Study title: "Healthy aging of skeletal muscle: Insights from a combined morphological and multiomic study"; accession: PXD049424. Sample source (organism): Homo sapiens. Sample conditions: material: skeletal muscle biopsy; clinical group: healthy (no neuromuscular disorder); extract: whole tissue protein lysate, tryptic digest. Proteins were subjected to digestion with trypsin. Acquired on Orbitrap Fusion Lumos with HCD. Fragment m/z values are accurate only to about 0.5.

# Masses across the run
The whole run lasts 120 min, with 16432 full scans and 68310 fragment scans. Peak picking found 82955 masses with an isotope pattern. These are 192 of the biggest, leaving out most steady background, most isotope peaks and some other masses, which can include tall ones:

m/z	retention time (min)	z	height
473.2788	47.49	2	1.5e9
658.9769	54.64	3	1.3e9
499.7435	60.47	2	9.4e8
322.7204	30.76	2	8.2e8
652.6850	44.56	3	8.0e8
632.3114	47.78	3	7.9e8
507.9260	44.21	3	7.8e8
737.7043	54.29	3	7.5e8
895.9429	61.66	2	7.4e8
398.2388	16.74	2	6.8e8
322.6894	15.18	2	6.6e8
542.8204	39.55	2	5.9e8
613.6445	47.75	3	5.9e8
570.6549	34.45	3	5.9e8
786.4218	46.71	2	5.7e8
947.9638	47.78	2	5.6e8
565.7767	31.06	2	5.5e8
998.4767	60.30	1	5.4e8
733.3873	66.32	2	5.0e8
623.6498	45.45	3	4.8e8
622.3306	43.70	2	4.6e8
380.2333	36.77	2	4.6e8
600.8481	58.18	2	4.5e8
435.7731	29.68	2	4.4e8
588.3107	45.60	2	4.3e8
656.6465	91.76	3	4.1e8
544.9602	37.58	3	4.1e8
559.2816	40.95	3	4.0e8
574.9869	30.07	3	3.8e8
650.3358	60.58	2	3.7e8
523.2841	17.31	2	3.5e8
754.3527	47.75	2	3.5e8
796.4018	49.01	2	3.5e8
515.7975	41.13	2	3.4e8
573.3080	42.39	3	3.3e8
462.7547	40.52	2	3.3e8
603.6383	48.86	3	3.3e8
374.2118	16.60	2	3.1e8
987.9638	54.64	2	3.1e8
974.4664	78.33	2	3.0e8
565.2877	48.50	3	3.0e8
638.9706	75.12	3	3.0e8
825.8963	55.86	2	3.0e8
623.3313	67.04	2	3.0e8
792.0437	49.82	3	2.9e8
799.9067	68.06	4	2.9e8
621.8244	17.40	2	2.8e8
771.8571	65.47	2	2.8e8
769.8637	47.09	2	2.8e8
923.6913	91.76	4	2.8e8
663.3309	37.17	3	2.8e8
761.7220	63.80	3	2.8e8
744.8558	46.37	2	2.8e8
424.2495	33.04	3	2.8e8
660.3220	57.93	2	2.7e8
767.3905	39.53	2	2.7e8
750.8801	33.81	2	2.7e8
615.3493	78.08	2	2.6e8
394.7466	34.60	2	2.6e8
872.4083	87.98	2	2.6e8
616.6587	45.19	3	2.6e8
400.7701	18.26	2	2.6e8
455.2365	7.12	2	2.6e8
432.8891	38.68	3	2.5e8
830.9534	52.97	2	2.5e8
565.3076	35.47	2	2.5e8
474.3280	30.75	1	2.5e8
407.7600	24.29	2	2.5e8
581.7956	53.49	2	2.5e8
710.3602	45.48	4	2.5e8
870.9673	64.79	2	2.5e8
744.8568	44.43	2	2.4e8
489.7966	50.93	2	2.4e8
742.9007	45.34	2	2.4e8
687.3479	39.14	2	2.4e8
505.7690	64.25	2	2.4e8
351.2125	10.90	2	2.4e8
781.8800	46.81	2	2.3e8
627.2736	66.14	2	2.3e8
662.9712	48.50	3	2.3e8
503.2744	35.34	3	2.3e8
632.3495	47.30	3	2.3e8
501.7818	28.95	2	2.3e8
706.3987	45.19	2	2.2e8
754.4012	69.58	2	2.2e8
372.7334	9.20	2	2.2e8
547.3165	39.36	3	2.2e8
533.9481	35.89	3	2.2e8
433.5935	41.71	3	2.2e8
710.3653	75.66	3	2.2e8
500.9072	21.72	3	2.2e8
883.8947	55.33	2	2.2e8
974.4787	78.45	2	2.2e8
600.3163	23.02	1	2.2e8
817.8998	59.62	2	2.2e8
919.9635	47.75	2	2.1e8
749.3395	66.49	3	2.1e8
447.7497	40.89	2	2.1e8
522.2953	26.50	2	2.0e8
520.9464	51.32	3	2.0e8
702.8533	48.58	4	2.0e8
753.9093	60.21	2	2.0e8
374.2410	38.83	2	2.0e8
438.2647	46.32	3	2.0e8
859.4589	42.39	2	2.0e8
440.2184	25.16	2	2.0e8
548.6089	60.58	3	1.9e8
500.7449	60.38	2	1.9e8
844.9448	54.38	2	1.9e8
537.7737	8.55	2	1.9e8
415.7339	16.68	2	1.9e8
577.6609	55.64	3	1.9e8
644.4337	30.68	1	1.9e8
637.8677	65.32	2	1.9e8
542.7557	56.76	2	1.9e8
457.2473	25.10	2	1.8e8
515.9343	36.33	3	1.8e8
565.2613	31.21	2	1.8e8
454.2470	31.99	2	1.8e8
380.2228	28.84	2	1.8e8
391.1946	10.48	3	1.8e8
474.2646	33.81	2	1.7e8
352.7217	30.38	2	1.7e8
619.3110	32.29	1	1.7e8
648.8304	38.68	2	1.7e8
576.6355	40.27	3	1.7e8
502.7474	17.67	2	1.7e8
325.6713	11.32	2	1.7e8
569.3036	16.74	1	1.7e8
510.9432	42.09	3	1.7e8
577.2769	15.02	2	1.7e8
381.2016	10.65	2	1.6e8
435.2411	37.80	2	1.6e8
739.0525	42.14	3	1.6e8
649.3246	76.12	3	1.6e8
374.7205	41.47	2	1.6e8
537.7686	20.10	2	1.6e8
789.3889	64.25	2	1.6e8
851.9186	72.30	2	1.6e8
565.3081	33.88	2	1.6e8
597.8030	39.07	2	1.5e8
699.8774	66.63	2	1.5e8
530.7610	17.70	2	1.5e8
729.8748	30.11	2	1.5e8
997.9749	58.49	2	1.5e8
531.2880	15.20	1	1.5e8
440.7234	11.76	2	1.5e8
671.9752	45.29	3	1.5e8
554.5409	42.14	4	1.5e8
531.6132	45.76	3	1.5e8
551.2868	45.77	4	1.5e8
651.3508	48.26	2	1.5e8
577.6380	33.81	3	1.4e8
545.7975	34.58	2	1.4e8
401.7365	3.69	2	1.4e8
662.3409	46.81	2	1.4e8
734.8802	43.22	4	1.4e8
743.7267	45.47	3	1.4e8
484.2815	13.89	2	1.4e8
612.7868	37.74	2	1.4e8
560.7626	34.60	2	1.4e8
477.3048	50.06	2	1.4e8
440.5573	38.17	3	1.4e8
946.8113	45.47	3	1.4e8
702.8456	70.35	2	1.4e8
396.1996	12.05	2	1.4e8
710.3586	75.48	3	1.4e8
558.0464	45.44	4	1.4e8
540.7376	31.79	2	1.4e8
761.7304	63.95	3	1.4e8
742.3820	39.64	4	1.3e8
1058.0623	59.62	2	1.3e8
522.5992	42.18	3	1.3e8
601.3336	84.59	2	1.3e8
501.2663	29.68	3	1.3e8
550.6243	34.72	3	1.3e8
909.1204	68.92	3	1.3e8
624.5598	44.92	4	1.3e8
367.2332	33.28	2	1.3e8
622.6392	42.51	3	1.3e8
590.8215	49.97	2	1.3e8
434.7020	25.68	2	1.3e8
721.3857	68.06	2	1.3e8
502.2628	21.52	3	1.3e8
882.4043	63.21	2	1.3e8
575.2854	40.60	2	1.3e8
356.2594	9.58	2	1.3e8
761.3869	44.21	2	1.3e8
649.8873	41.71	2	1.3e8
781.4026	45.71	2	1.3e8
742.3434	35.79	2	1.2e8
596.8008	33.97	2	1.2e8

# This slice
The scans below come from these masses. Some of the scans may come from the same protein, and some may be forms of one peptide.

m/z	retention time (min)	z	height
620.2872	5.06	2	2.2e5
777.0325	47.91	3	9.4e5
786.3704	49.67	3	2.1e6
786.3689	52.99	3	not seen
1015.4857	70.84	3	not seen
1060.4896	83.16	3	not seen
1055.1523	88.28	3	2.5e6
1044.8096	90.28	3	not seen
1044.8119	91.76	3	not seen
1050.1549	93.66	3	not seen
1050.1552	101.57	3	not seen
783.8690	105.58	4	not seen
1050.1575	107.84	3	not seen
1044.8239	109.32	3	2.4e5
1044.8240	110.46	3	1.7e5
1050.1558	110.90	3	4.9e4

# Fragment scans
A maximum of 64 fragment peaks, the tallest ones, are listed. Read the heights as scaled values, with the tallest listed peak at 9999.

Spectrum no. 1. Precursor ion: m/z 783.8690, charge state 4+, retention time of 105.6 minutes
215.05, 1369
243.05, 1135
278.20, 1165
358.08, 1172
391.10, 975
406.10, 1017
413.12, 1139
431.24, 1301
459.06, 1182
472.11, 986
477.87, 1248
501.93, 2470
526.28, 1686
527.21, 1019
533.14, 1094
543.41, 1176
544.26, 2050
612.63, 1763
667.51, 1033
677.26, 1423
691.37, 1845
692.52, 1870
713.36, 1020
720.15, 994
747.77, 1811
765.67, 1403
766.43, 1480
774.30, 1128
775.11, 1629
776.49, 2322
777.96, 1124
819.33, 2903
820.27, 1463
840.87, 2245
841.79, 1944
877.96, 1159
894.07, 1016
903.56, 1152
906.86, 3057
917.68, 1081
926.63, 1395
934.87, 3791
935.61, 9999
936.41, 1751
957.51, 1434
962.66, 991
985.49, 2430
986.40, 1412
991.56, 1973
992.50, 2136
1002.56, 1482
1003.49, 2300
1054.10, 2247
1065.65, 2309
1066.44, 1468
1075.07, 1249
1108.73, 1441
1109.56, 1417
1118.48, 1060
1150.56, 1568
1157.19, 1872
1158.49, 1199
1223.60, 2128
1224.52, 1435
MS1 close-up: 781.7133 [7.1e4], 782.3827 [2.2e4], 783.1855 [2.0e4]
Peaks accounted for: 278.20 (y2), 957.51 (y8), 1223.60 (y10), 776.49 (y14^2), 840.87 (y15^2), 906.86 (y16^2), 991.56 (y18^2), 1108.73 (y20^2), 1157.19 (y21^2), 431.24 (b4), 544.26 (b5), 691.37 (b6), 819.33 (b7), 1003.49 (b9), 1150.56 (b10), 413.12 (b4-H2O), 526.28 (b5-H2O), 985.49 (b9-H2O), 934.87 (y17^2 or y25^3), 820.27 (b7 isotope), 1224.52 (y10 isotope)
Likeliest peptide: CPETLFQPSFIGMESAGIHETTYNSIMK as its M+1 isotope
Confidence in the match: strong
Also possible: none in contention
From: Actin, alpha skeletal muscle (ACTA1, P68133) (or a close relative)

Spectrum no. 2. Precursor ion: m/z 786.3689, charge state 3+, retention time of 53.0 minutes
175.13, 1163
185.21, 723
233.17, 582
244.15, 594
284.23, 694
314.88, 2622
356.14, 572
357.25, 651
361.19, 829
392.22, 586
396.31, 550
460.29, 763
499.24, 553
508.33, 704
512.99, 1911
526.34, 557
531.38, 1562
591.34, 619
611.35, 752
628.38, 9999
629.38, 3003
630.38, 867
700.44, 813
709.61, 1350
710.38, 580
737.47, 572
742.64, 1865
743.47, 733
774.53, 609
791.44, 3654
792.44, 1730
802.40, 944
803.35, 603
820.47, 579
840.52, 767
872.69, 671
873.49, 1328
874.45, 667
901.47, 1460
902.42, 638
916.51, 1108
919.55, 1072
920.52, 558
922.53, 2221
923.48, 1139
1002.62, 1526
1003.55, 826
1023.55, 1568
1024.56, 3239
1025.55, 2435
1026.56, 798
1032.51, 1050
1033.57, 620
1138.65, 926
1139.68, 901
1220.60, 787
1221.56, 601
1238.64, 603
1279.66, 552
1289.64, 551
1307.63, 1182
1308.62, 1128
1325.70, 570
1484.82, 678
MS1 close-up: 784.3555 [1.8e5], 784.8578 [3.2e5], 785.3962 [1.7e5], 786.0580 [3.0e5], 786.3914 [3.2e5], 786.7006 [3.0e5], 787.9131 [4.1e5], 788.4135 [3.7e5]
Peaks accounted for: 175.13 (y1), 361.19 (y3), 531.38 (y5), 628.38 (y6), 314.88 (y6^2), 791.44 (y7), 396.31 (y7^2), 922.53 (y8), 1023.55 (y9), 1238.64 (y12), 1325.70 (y13), 919.55 (y18^2), 244.15 (b2), 357.25 (b3), 802.40 (b7), 901.47 (b8), 1032.51 (b9), 1220.60 (y12-H2O), 1307.63 (y13-H2O), 709.61 (b14-H2O^2), 873.49 (a8), 629.38 (y6 isotope), 792.44 (y7 isotope), 803.35 (b7 isotope), 902.42 (b8 isotope), 923.48 (y8 isotope), 1033.57 (b9 isotope), 1308.62 (y13-H2O isotope)
Likeliest peptide: KDLYANN[Ammonia-loss]VMSGGTTMYPGIADR
Confidence in the match: very weak
Also possible: KDLYAN[Ammonia-loss]NVMSGGTTMYPGIADR, very weak
Too few site-determining ions to place the modification firmly.
From: Actin, alpha skeletal muscle (ACTA1, P68133), if the peptide is right

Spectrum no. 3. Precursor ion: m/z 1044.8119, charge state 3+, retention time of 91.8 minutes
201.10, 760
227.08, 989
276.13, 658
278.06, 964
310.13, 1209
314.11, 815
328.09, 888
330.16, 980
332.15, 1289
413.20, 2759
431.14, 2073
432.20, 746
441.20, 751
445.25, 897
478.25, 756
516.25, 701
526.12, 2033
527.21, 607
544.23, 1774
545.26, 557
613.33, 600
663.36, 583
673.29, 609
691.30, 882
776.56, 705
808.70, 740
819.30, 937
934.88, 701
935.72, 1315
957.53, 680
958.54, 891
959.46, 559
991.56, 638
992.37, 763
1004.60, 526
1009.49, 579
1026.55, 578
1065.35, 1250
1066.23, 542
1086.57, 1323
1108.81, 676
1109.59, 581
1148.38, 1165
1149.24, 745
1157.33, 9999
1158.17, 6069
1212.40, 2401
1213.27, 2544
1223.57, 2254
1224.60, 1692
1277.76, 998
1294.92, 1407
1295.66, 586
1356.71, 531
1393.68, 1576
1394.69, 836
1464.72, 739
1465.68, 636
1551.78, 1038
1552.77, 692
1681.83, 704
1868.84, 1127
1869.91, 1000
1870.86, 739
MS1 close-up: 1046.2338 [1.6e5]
Peaks accounted for: 278.06 (y2), 478.25 (y4), 957.53 (y8), 1086.57 (y9), 1223.57 (y10), 1393.68 (y12), 1464.72 (y13), 1551.78 (y14), 776.56 (y14^2), 1868.84 (y17), 991.56 (y18^2), 1065.35 (y19^2), 1108.81 (y20^2), 1157.33 (y21^2), 1294.92 (y23^2), 201.10 (b2), 330.16 (b3), 431.14 (b4), 544.23 (b5), 691.30 (b6), 819.30 (b7), 413.20 (b4-H2O), 673.29 (b6-H2O), 516.25 (a5), 663.36 (a6), 432.20 (b4 isotope), 545.26 (b5 isotope), 1224.60 (y10 isotope), 1394.69 (y12 isotope), 1465.68 (y13 isotope), 1552.77 (y14 isotope), 1869.91 (y17 isotope)
Likeliest peptide: CPETLFQPSFIGMESAGIHETTYNSIMK as its M+1 isotope
Confidence in the match: weak
Also possible: CPETLFQ[+0.9840]PSFIGMESAGIHETTYNSIMK, very weak; CPETLFQPSFIGMESAGIHETTYN[+0.9840]SIMK, very weak
From: Actin, alpha skeletal muscle (ACTA1, P68133) (or a close relative), if the peptide is right

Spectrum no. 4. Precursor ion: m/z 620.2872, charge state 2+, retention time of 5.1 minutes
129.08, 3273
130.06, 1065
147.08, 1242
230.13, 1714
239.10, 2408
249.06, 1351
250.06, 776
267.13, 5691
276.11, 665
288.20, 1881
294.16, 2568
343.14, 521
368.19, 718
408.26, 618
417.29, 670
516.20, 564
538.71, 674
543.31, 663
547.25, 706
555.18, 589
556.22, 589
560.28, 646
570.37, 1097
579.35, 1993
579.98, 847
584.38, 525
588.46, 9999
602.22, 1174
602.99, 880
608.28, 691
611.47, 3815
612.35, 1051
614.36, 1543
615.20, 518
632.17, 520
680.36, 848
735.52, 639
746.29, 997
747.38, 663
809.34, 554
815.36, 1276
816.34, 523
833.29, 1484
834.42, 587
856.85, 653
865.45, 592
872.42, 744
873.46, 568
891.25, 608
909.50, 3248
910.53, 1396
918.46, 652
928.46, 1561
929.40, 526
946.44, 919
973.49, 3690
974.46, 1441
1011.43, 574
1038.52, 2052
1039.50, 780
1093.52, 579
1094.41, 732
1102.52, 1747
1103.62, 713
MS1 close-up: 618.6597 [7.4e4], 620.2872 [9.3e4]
Peaks accounted for: 147.08 (y1), 294.16 (y2), 608.28 (y5), 872.42 (y7), 973.49 (y8), 1102.52 (y9), 267.13 (b2), 368.19 (b3), 632.17 (b5), 746.29 (b6), 833.29 (b7), 946.44 (b8), 1093.52 (b9), 129.08 (y1-H2O), 276.11 (y2-H2O), 249.06 (b2-H2O), 614.36 (b5-H2O), 815.36 (b7-H2O), 928.46 (b8-H2O), 239.10 (a2), 918.46 (a8), 611.47 (prec-H2O^2), 615.20 (b5-H2O isotope), 834.42 (b7 isotope), 974.46 (y8 isotope), 1103.62 (y9 isotope)
Likeliest peptide: HETTYNSIM[Oxidation]K
Confidence in the match: very strong
Also possible: none in contention
From: Actin, alpha skeletal muscle (ACTA1, P68133) (or a close relative)

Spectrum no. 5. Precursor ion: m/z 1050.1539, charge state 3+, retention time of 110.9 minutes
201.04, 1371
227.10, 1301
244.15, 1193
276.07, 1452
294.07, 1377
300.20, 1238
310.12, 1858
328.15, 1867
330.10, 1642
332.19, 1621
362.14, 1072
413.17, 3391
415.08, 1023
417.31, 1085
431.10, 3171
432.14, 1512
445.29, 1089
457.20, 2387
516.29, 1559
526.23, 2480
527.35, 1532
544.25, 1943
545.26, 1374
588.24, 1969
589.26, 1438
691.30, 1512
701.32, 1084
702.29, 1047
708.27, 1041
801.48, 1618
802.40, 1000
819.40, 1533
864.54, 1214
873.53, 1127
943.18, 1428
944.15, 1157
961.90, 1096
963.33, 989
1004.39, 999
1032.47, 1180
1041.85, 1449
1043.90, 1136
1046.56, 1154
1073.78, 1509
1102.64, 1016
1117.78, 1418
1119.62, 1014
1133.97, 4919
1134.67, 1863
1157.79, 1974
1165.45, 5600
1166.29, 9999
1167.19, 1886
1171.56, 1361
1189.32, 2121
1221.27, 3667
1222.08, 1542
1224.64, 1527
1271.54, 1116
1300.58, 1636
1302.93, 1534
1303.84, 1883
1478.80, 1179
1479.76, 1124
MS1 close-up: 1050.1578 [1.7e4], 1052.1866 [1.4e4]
Peaks accounted for: 294.07 (y2), 873.53 (y7), 1073.78 (y19^2), 1165.45 (y21^2), 201.04 (b2), 330.10 (b3), 431.10 (b4), 544.25 (b5), 691.30 (b6), 819.40 (b7), 1189.32 (b22^2), 276.07 (y2-H2O), 413.17 (b4-H2O), 526.23 (b5-H2O), 516.29 (a5)
Likeliest peptide: CPETLFQPSFIGMESAGIHETTYN[+0.9840]SIM[+15.9949]K
Confidence in the match: moderate
Also possible: CPETLFQPSFIGM[+15.9949]ESAGIHETTYN[+0.9840]SIMK, very weak
Too few site-determining ions to place the modification firmly.
From: Actin, alpha skeletal muscle (ACTA1, P68133) (or a close relative)

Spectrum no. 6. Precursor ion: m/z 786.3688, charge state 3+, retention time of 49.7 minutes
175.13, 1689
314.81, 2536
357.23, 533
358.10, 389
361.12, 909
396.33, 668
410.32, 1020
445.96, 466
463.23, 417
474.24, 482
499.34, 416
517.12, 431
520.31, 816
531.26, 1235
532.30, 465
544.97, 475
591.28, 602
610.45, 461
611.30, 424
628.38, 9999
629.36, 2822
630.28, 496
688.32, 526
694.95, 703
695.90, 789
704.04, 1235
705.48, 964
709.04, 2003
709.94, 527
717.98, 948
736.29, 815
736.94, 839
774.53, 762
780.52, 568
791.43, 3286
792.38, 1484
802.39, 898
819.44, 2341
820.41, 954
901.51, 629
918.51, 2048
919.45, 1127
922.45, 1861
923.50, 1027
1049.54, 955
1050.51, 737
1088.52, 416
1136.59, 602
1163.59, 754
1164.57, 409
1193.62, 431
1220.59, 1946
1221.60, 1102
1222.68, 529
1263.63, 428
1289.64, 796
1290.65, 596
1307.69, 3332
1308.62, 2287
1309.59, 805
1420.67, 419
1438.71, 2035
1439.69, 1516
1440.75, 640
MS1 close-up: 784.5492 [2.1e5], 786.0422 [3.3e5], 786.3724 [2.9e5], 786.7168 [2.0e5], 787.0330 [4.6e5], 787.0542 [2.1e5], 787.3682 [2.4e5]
Peaks accounted for: nothing assigned
Likeliest peptide: unidentified

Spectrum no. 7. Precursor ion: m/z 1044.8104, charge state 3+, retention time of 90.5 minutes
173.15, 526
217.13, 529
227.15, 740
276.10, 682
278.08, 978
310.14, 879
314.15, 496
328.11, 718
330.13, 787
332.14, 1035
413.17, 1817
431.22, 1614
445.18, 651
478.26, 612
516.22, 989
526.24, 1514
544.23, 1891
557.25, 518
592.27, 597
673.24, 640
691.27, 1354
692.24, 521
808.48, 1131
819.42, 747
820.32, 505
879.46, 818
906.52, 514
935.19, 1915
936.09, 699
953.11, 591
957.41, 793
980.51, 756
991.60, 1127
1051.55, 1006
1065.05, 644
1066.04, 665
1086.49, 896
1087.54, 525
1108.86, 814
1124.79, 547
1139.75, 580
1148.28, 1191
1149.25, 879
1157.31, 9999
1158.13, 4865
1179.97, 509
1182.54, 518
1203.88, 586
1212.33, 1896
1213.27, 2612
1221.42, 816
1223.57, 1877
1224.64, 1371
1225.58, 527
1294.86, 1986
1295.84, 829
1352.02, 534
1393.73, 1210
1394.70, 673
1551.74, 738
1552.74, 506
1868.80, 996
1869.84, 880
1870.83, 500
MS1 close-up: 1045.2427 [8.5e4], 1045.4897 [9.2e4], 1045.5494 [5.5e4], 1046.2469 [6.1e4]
Peaks accounted for: 278.08 (y2), 478.26 (y4), 592.27 (y5), 957.41 (y8), 1086.49 (y9), 1223.57 (y10), 1393.73 (y12), 1551.74 (y14), 906.52 (y16^2), 1868.80 (y17), 991.60 (y18^2), 1065.05 (y19^2), 1108.86 (y20^2), 1157.31 (y21^2), 1221.42 (y22^2), 1294.86 (y23^2), 330.13 (b3), 431.22 (b4), 544.23 (b5), 691.27 (b6), 413.17 (b4-H2O), 526.24 (b5-H2O), 673.24 (b6-H2O), 173.15 (a2), 516.22 (a5), 935.19 (y17^2 or y25^3), 692.24 (b6 isotope), 1087.54 (y9 isotope), 1224.64 (y10 isotope), 1394.70 (y12 isotope), 1552.74 (y14 isotope), 1869.84 (y17 isotope)
Likeliest peptide: CPETLFQ[+0.9840]PSFIGMESAGIHETTYNSIMK
Confidence in the match: weak
Also possible: CPETLFQPSFIGMESAGIHETTYNSIMK as its M+1 isotope, very weak
A deamidated peptide is hard to tell from a heavier isotope of the unmodified one.
From: Actin, alpha skeletal muscle (ACTA1, P68133) (or a close relative)

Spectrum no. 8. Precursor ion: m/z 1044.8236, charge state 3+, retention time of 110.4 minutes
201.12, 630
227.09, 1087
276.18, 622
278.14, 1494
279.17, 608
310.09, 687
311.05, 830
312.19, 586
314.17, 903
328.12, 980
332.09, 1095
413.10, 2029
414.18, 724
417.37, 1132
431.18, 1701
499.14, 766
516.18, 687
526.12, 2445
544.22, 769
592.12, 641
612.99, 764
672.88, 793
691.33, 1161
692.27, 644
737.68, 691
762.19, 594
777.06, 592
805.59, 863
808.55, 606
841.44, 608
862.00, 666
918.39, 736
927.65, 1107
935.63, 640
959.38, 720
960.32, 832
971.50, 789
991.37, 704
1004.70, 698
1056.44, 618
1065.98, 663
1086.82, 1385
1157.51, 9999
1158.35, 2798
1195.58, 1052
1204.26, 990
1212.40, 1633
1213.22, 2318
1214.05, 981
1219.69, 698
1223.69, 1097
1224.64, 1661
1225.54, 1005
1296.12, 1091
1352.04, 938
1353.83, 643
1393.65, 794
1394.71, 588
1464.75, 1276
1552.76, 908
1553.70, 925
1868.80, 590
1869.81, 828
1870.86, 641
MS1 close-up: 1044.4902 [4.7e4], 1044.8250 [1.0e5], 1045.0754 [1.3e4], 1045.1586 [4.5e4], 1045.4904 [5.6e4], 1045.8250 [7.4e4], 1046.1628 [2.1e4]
Peaks accounted for: 278.14 (y2), 1223.69 (y10), 1393.65 (y12), 1464.75 (y13), 1868.80 (y17), 991.37 (y18^2), 1157.51 (y21^2), 201.12 (b2), 431.18 (b4), 544.22 (b5), 691.33 (b6), 413.10 (b4-H2O), 516.18 (a5), 1552.76 (a14), 414.18 (b4-H2O isotope), 692.27 (b6 isotope), 1394.71 (y12 isotope), 1869.81 (y17 isotope)
Likeliest peptide: CPETLFQPSFIGMESAGIHETTYNSIMK as its M+1 isotope
Confidence in the match: weak
Also possible: CPETLFQPSFIGMESAGIHETTYN[+0.9840]SIMK, very weak
A deamidated peptide is hard to tell from a heavier isotope of the unmodified one.
From: Actin, alpha skeletal muscle (ACTA1, P68133) (or a close relative), if the peptide is right

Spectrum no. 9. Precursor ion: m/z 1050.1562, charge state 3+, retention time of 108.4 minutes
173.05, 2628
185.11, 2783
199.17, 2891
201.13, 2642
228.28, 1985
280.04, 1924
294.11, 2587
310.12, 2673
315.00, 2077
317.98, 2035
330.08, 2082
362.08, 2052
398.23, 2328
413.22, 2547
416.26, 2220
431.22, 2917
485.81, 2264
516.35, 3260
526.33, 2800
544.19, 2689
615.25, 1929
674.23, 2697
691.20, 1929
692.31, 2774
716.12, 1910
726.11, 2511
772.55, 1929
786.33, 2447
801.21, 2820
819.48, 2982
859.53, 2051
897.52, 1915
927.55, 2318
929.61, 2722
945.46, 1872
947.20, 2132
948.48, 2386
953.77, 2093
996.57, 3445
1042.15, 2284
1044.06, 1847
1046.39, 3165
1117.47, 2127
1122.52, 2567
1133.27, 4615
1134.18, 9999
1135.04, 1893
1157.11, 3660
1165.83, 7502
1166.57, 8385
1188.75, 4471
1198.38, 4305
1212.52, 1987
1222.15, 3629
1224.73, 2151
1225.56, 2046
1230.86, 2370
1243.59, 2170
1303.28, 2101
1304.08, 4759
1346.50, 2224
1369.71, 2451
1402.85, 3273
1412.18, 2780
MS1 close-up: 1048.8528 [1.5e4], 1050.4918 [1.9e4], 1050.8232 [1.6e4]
Peaks accounted for: 294.11 (y2), 772.55 (y6), 1117.47 (y20^2), 1165.83 (y21^2), 1303.28 (y23^2), 201.13 (b2), 330.08 (b3), 431.22 (b4), 544.19 (b5), 691.20 (b6), 819.48 (b7), 1188.75 (b22^2), 413.22 (b4-H2O), 526.33 (b5-H2O), 173.05 (a2)
Likeliest peptide: CPETLFQPSFIGMESAGIHETTYN[+0.9840]SIM[+15.9949]K
Confidence in the match: weak
Also possible: CPETLFQPSFIGMESAGIHETTYNSIM[+15.9949]K as its M+1 isotope, very weak
A deamidated peptide is hard to tell from a heavier isotope of the unmodified one.
From: Actin, alpha skeletal muscle (ACTA1, P68133) (or a close relative), if the peptide is right

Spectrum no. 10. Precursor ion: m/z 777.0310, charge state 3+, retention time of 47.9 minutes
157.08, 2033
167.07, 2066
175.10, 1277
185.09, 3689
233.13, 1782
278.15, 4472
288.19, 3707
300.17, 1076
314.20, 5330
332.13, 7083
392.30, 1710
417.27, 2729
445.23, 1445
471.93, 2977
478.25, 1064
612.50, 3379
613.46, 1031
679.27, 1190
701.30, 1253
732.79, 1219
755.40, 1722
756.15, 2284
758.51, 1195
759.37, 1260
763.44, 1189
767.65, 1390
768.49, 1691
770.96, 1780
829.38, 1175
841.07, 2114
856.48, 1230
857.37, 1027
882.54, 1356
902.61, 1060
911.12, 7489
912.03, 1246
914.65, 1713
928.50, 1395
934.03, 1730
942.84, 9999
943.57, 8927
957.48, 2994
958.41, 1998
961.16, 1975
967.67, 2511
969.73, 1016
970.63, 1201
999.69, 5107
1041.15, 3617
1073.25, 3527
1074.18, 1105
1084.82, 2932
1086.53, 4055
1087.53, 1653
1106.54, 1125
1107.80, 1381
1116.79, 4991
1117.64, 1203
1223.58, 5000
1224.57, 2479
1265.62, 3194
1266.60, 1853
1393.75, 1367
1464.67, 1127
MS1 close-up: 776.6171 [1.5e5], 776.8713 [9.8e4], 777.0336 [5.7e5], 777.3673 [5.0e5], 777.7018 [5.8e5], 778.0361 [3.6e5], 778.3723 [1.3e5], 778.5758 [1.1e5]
Peaks accounted for: 278.15 (y2), 478.25 (y4), 755.40 (y6), 856.48 (y7), 957.48 (y8), 1086.53 (y9), 1223.58 (y10), 612.50 (y10^2), 1393.75 (y12), 1464.67 (y13), 732.79 (y13^2), 841.07 (y15^2), 914.65 (y16^2), 942.84 (y17^2), 999.69 (y18^2), 1073.25 (y19^2), 1116.79 (y20^2), 185.09 (b2), 332.13 (b3), 445.23 (b4), 1106.54 (b11), 934.03 (y17-H2O^2), 167.07 (b2-H2O), 314.20 (b3-H2O), 961.16 (b18-H2O^2), 157.08 (a2), 417.27 (a4), 958.41 (y8 isotope), 1087.53 (y9 isotope), 1224.57 (y10 isotope)
Likeliest peptide: PSFIGM[Oxidation]ESAGIHETTYNSIMK
Confidence in the match: very strong
Also possible: none in contention
From: Actin, alpha skeletal muscle (ACTA1, P68133) (or a close relative)

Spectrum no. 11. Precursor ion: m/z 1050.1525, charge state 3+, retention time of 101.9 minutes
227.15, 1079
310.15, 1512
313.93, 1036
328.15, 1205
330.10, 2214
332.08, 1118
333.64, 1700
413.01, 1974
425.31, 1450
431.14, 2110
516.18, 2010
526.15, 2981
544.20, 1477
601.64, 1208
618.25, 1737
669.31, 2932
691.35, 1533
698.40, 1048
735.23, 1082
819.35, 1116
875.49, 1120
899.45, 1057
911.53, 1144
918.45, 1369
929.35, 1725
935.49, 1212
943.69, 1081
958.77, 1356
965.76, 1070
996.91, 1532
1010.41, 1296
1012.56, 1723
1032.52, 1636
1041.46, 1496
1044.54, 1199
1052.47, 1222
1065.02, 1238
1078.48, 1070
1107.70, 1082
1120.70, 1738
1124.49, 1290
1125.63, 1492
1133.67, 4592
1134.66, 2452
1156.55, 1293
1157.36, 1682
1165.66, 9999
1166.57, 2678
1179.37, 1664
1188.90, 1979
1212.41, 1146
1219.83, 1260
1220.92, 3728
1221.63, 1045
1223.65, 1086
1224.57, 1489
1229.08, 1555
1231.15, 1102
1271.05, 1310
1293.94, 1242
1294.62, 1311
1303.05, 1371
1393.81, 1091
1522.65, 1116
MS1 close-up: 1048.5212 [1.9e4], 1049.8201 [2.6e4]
Peaks accounted for: 1224.57 (y10), 669.31 (y11^2), 943.69 (y17^2), 1165.66 (y21^2), 1303.05 (y23^2), 330.10 (b3), 431.14 (b4), 544.20 (b5), 691.35 (b6), 819.35 (b7), 526.15 (b5-H2O), 899.45 (b8-NH3), 1133.67 (b10-NH3), 1220.92 (y22-H2O^2 or y22-NH3^2), 1134.66 (b10-NH3 isotope)
Likeliest peptide: CPETLFQPSFIGM[+15.9949]ESAGIHETTYN[+0.9840]SIMK
Confidence in the match: weak
Also possible: CPETLFQP[+15.9949]SFIGMESAGIHETTYN[+0.9840]SIMK, very weak
Too few site-determining ions to place the modification firmly.
From: Actin, alpha skeletal muscle (ACTA1, P68133) (or a close relative), if the peptide is right

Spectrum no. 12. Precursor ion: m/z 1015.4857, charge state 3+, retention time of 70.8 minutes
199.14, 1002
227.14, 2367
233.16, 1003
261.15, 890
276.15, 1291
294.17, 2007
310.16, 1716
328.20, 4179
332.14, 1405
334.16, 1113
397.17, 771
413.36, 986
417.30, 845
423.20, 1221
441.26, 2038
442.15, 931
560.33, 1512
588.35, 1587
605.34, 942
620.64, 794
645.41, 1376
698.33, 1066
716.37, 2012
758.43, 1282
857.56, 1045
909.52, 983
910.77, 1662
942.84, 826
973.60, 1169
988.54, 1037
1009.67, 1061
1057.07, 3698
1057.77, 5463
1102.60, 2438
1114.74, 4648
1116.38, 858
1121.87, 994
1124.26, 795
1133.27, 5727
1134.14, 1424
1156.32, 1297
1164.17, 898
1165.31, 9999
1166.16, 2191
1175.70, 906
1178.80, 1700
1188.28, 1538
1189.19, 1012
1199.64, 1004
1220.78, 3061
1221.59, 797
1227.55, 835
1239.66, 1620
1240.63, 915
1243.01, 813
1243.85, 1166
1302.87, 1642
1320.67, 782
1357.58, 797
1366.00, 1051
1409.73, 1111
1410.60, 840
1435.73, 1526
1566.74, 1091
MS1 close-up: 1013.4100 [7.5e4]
Compared with scan 4, this peptide measures about 1804.88 Da heavier. The peaks in common include that scan's y2, y8 and y9.
Peaks accounted for: 294.17 (y2), 973.60 (y8), 1102.60 (y9), 1239.66 (y10), 620.64 (y10^2), 1409.73 (y12), 942.84 (y17^2), 1165.31 (y21^2), 1302.87 (y23^2), 227.14 (b2), 328.20 (b3), 441.26 (b4), 588.35 (b5), 716.37 (b6), 276.15 (y2-H2O), 310.16 (b3-H2O), 423.20 (b4-H2O), 698.33 (b6-H2O), 1199.64 (b11-H2O), 199.14 (a2), 1320.67 (a12), 560.33 (a5 or y15-H2O^3), 1009.67 (prec-H2O^3), 1240.63 (y10 isotope), 1410.60 (y12 isotope)
Likeliest peptide: PETLFQPSFIGMESAGIHETTYNSIM[Oxidation]K
Confidence in the match: strong
Also possible: none in contention
From: Actin, alpha skeletal muscle (ACTA1, P68133) (or a close relative)

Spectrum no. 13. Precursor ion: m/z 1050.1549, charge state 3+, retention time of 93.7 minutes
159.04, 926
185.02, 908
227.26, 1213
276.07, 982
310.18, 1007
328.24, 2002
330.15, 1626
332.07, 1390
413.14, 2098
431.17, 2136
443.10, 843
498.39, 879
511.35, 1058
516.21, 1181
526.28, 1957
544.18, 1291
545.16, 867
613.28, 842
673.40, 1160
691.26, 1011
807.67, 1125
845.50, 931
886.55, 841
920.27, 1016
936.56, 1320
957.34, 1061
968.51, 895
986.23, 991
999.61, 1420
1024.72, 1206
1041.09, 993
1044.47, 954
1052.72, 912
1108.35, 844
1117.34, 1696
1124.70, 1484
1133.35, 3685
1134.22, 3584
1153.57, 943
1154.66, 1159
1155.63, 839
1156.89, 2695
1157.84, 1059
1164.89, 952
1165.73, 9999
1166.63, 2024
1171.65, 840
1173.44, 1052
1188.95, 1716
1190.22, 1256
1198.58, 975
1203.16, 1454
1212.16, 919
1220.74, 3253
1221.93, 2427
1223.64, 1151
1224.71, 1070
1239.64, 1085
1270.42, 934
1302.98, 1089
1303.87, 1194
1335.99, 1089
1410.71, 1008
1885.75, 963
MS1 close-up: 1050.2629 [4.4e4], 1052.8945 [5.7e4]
Peaks accounted for: 1239.64 (y10), 999.61 (y18^2), 1164.89 (y21^2), 1302.98 (y23^2), 330.15 (b3), 431.17 (b4), 544.18 (b5), 691.26 (b6), 1188.95 (b22^2), 1270.42 (b23^2), 276.07 (y2-H2O), 413.14 (b4-H2O), 526.28 (b5-H2O), 673.40 (b6-H2O), 1133.35 (b10-NH3), 516.21 (a5)
Likeliest peptide: CPETLFQPSFIGMESAGIHETTYNSIM[+15.9949]K as its M+1 isotope
Confidence in the match: very weak
Also possible: CPETLFQPSFIGMESAGIHETTYN[+0.9840]SIM[+15.9949]K, very weak
A deamidated peptide is hard to tell from a heavier isotope of the unmodified one.
From: Actin, alpha skeletal muscle (ACTA1, P68133) (or a close relative), if the peptide is right

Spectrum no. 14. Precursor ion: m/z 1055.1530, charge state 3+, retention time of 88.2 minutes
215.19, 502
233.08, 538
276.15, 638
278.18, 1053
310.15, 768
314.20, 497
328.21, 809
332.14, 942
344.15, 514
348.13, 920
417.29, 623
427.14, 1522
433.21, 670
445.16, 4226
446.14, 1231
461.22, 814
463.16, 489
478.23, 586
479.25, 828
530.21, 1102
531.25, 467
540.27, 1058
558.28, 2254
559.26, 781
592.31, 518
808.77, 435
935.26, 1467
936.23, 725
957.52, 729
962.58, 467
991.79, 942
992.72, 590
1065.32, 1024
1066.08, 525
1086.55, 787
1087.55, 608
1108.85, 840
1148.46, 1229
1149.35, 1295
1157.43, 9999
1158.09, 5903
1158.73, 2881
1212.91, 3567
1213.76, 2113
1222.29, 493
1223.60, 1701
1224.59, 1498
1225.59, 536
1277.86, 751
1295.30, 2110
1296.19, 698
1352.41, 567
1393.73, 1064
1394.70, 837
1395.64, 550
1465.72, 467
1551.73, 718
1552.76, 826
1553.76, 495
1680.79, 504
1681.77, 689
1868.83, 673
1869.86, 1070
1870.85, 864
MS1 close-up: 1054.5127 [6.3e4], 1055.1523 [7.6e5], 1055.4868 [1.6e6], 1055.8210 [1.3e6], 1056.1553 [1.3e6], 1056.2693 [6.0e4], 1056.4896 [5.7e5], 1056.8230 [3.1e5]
Peaks accounted for: 278.18 (y2), 478.23 (y4), 592.31 (y5), 957.52 (y8), 479.25 (y8^2), 1086.55 (y9), 1223.60 (y10), 1393.73 (y12), 1551.73 (y14), 1680.79 (y15), 1868.83 (y17), 935.26 (y17^2), 991.79 (y18^2), 1065.32 (y19^2), 1108.85 (y20^2), 1157.43 (y21^2), 233.08 (b2), 463.16 (b4), 461.22 (y4-NH3), 1212.91 (y22-NH3^2), 215.19 (b2-H2O), 344.15 (b3-H2O), 445.16 (b4-H2O), 558.28 (b5-H2O), 1465.72 (b13-H2O), 1681.77 (b15-H2O), 1148.46 (y21-H2O^2 or y21-NH3^2), 446.14 (b4-H2O isotope), 559.26 (b5-H2O isotope), 1087.55 (y9 isotope), 1224.59 (y10 isotope), 1394.70 (y12 isotope), 1552.76 (y14 isotope)
Likeliest peptide: C[+31.9898]PETLFQPSFIGMESAGIHETTYNSIMK
Confidence in the match: weak
Also possible: none in contention
From: Actin, alpha skeletal muscle (ACTA1, P68133) (or a close relative), if the peptide is right

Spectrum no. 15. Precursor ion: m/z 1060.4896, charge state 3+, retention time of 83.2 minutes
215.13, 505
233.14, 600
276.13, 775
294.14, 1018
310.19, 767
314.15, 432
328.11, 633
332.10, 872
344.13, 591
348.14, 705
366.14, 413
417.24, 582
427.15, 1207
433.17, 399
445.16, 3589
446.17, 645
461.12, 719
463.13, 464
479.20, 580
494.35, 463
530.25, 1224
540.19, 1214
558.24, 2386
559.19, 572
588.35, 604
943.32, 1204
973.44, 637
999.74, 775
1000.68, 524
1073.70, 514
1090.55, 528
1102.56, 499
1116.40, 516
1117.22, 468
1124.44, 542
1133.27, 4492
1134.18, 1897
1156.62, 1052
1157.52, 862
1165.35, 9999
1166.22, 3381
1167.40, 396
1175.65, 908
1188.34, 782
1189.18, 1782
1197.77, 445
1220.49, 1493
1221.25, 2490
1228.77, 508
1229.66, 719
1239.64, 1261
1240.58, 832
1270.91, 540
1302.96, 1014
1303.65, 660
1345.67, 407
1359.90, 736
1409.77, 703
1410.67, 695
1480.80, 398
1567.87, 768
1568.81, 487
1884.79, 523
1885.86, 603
Peaks accounted for: 294.14 (y2), 494.35 (y4), 973.44 (y8), 1102.56 (y9), 1239.64 (y10), 1480.80 (y13), 1567.87 (y14), 1884.79 (y17), 943.32 (y17^2), 999.74 (y18^2), 1165.35 (y21^2), 1302.96 (y23^2), 233.14 (b2), 463.13 (b4), 276.13 (y2-H2O), 215.13 (b2-H2O), 344.13 (b3-H2O), 445.16 (b4-H2O), 558.24 (b5-H2O), 1220.49 (y22-H2O^2 or y22-NH3^2), 446.17 (b4-H2O isotope), 559.19 (b5-H2O isotope), 1240.58 (y10 isotope), 1568.81 (y14 isotope), 1885.86 (y17 isotope)
Likeliest peptide: C[+31.9898]PETLFQPSFIGMESAGIHETTYNSIM[+15.9949]K
Confidence in the match: weak
Also possible: none in contention
From: Actin, alpha skeletal muscle (ACTA1, P68133) (or a close relative), if the peptide is right

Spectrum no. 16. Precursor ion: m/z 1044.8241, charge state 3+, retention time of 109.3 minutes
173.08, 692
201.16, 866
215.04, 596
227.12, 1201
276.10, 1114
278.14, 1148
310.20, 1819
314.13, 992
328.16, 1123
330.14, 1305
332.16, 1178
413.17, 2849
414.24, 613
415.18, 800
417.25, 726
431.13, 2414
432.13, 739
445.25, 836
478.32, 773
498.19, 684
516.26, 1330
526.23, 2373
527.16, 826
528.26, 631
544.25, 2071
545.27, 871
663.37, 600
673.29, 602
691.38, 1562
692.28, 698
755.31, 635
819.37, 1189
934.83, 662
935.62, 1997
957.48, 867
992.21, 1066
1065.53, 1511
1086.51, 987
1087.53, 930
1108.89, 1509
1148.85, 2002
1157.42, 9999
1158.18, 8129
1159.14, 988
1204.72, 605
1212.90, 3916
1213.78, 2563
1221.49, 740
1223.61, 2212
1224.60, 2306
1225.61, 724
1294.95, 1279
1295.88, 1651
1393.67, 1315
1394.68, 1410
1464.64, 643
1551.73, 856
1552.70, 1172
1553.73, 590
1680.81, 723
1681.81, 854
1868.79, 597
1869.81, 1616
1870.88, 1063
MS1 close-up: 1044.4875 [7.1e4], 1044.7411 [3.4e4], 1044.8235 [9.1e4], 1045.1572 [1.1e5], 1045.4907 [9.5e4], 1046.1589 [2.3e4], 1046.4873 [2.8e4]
Peaks accounted for: 278.14 (y2), 478.32 (y4), 755.31 (y6), 957.48 (y8), 1086.51 (y9), 1223.61 (y10), 1393.67 (y12), 1464.64 (y13), 1551.73 (y14), 1680.81 (y15), 1868.79 (y17), 1108.89 (y20^2), 1157.42 (y21^2), 1221.49 (y22^2), 1294.95 (y23^2), 201.16 (b2), 330.14 (b3), 431.13 (b4), 544.25 (b5), 691.38 (b6), 819.37 (b7), 1212.90 (y22-NH3^2), 413.17 (b4-H2O), 526.23 (b5-H2O), 673.29 (b6-H2O), 173.08 (a2), 516.26 (a5), 663.37 (a6), 414.24 (b4-H2O isotope), 432.13 (b4 isotope), 527.16 (b5-H2O isotope), 545.27 (b5 isotope), 692.28 (b6 isotope), 1394.68 (y12 isotope), 1681.81 (y15 isotope)
Likeliest peptide: CPETLFQPSFIGMESAGIHETTYNSIMK as its M+1 isotope
Confidence in the match: weak
Also possible: none in contention
From: Actin, alpha skeletal muscle (ACTA1, P68133) (or a close relative), if the peptide is right

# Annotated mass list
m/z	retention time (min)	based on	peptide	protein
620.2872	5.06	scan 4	HETTYNSIM[Oxidation]K	ACTA1 (or a close relative)
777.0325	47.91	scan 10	PSFIGM[Oxidation]ESAGIHETTYNSIMK	ACTA1 (or a close relative)
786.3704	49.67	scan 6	unknown	-
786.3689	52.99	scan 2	KDLYANN[Ammonia-loss]VMSGGTTMYPGIADR (only a guess)	ACTA1, if the peptide is right
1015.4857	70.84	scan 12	PETLFQPSFIGMESAGIHETTYNSIM[Oxidation]K	ACTA1 (or a close relative)
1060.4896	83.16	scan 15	C[+31.9898]PETLFQPSFIGMESAGIHETTYNSIM[+15.9949]K (only a guess)	ACTA1 (or a close relative), if the peptide is right
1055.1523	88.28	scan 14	C[+31.9898]PETLFQPSFIGMESAGIHETTYNSIMK (only a guess)	ACTA1 (or a close relative), if the peptide is right
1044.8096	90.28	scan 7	CPETLFQ[+0.9840]PSFIGMESAGIHETTYNSIMK (uncertain)	ACTA1 (or a close relative)
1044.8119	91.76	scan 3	CPETLFQPSFIGMESAGIHETTYNSIMK as its M+1 isotope (only a guess)	ACTA1 (or a close relative), if the peptide is right
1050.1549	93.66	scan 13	CPETLFQPSFIGMESAGIHETTYNSIM[+15.9949]K as its M+1 isotope (only a guess)	ACTA1 (or a close relative), if the peptide is right
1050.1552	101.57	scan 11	CPETLFQPSFIGM[+15.9949]ESAGIHETTYN[+0.9840]SIMK (only a guess)	ACTA1 (or a close relative), if the peptide is right
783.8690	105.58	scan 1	CPETLFQPSFIGMESAGIHETTYNSIMK as its M+1 isotope	ACTA1 (or a close relative)
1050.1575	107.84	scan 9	CPETLFQPSFIGMESAGIHETTYN[+0.9840]SIM[+15.9949]K (only a guess)	ACTA1 (or a close relative), if the peptide is right
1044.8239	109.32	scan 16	CPETLFQPSFIGMESAGIHETTYNSIMK as its M+1 isotope (uncertain)	ACTA1 (or a close relative), if the peptide is right
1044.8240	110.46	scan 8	CPETLFQPSFIGMESAGIHETTYNSIMK as its M+1 isotope (uncertain)	ACTA1 (or a close relative), if the peptide is right
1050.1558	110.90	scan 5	CPETLFQPSFIGMESAGIHETTYN[+0.9840]SIM[+15.9949]K (site uncertain)	ACTA1 (or a close relative)

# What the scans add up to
- Scans 1, 4, 5, 7, 10 and 12: 4 peptides of Actin, alpha skeletal muscle (ACTA1, P68133). These scans cover residues 259-286 of its 377 residues. Each could also come from a close relative. Scans 2, 3, 8, 9, 11, 13, 14, 15 and 16 may belong here too.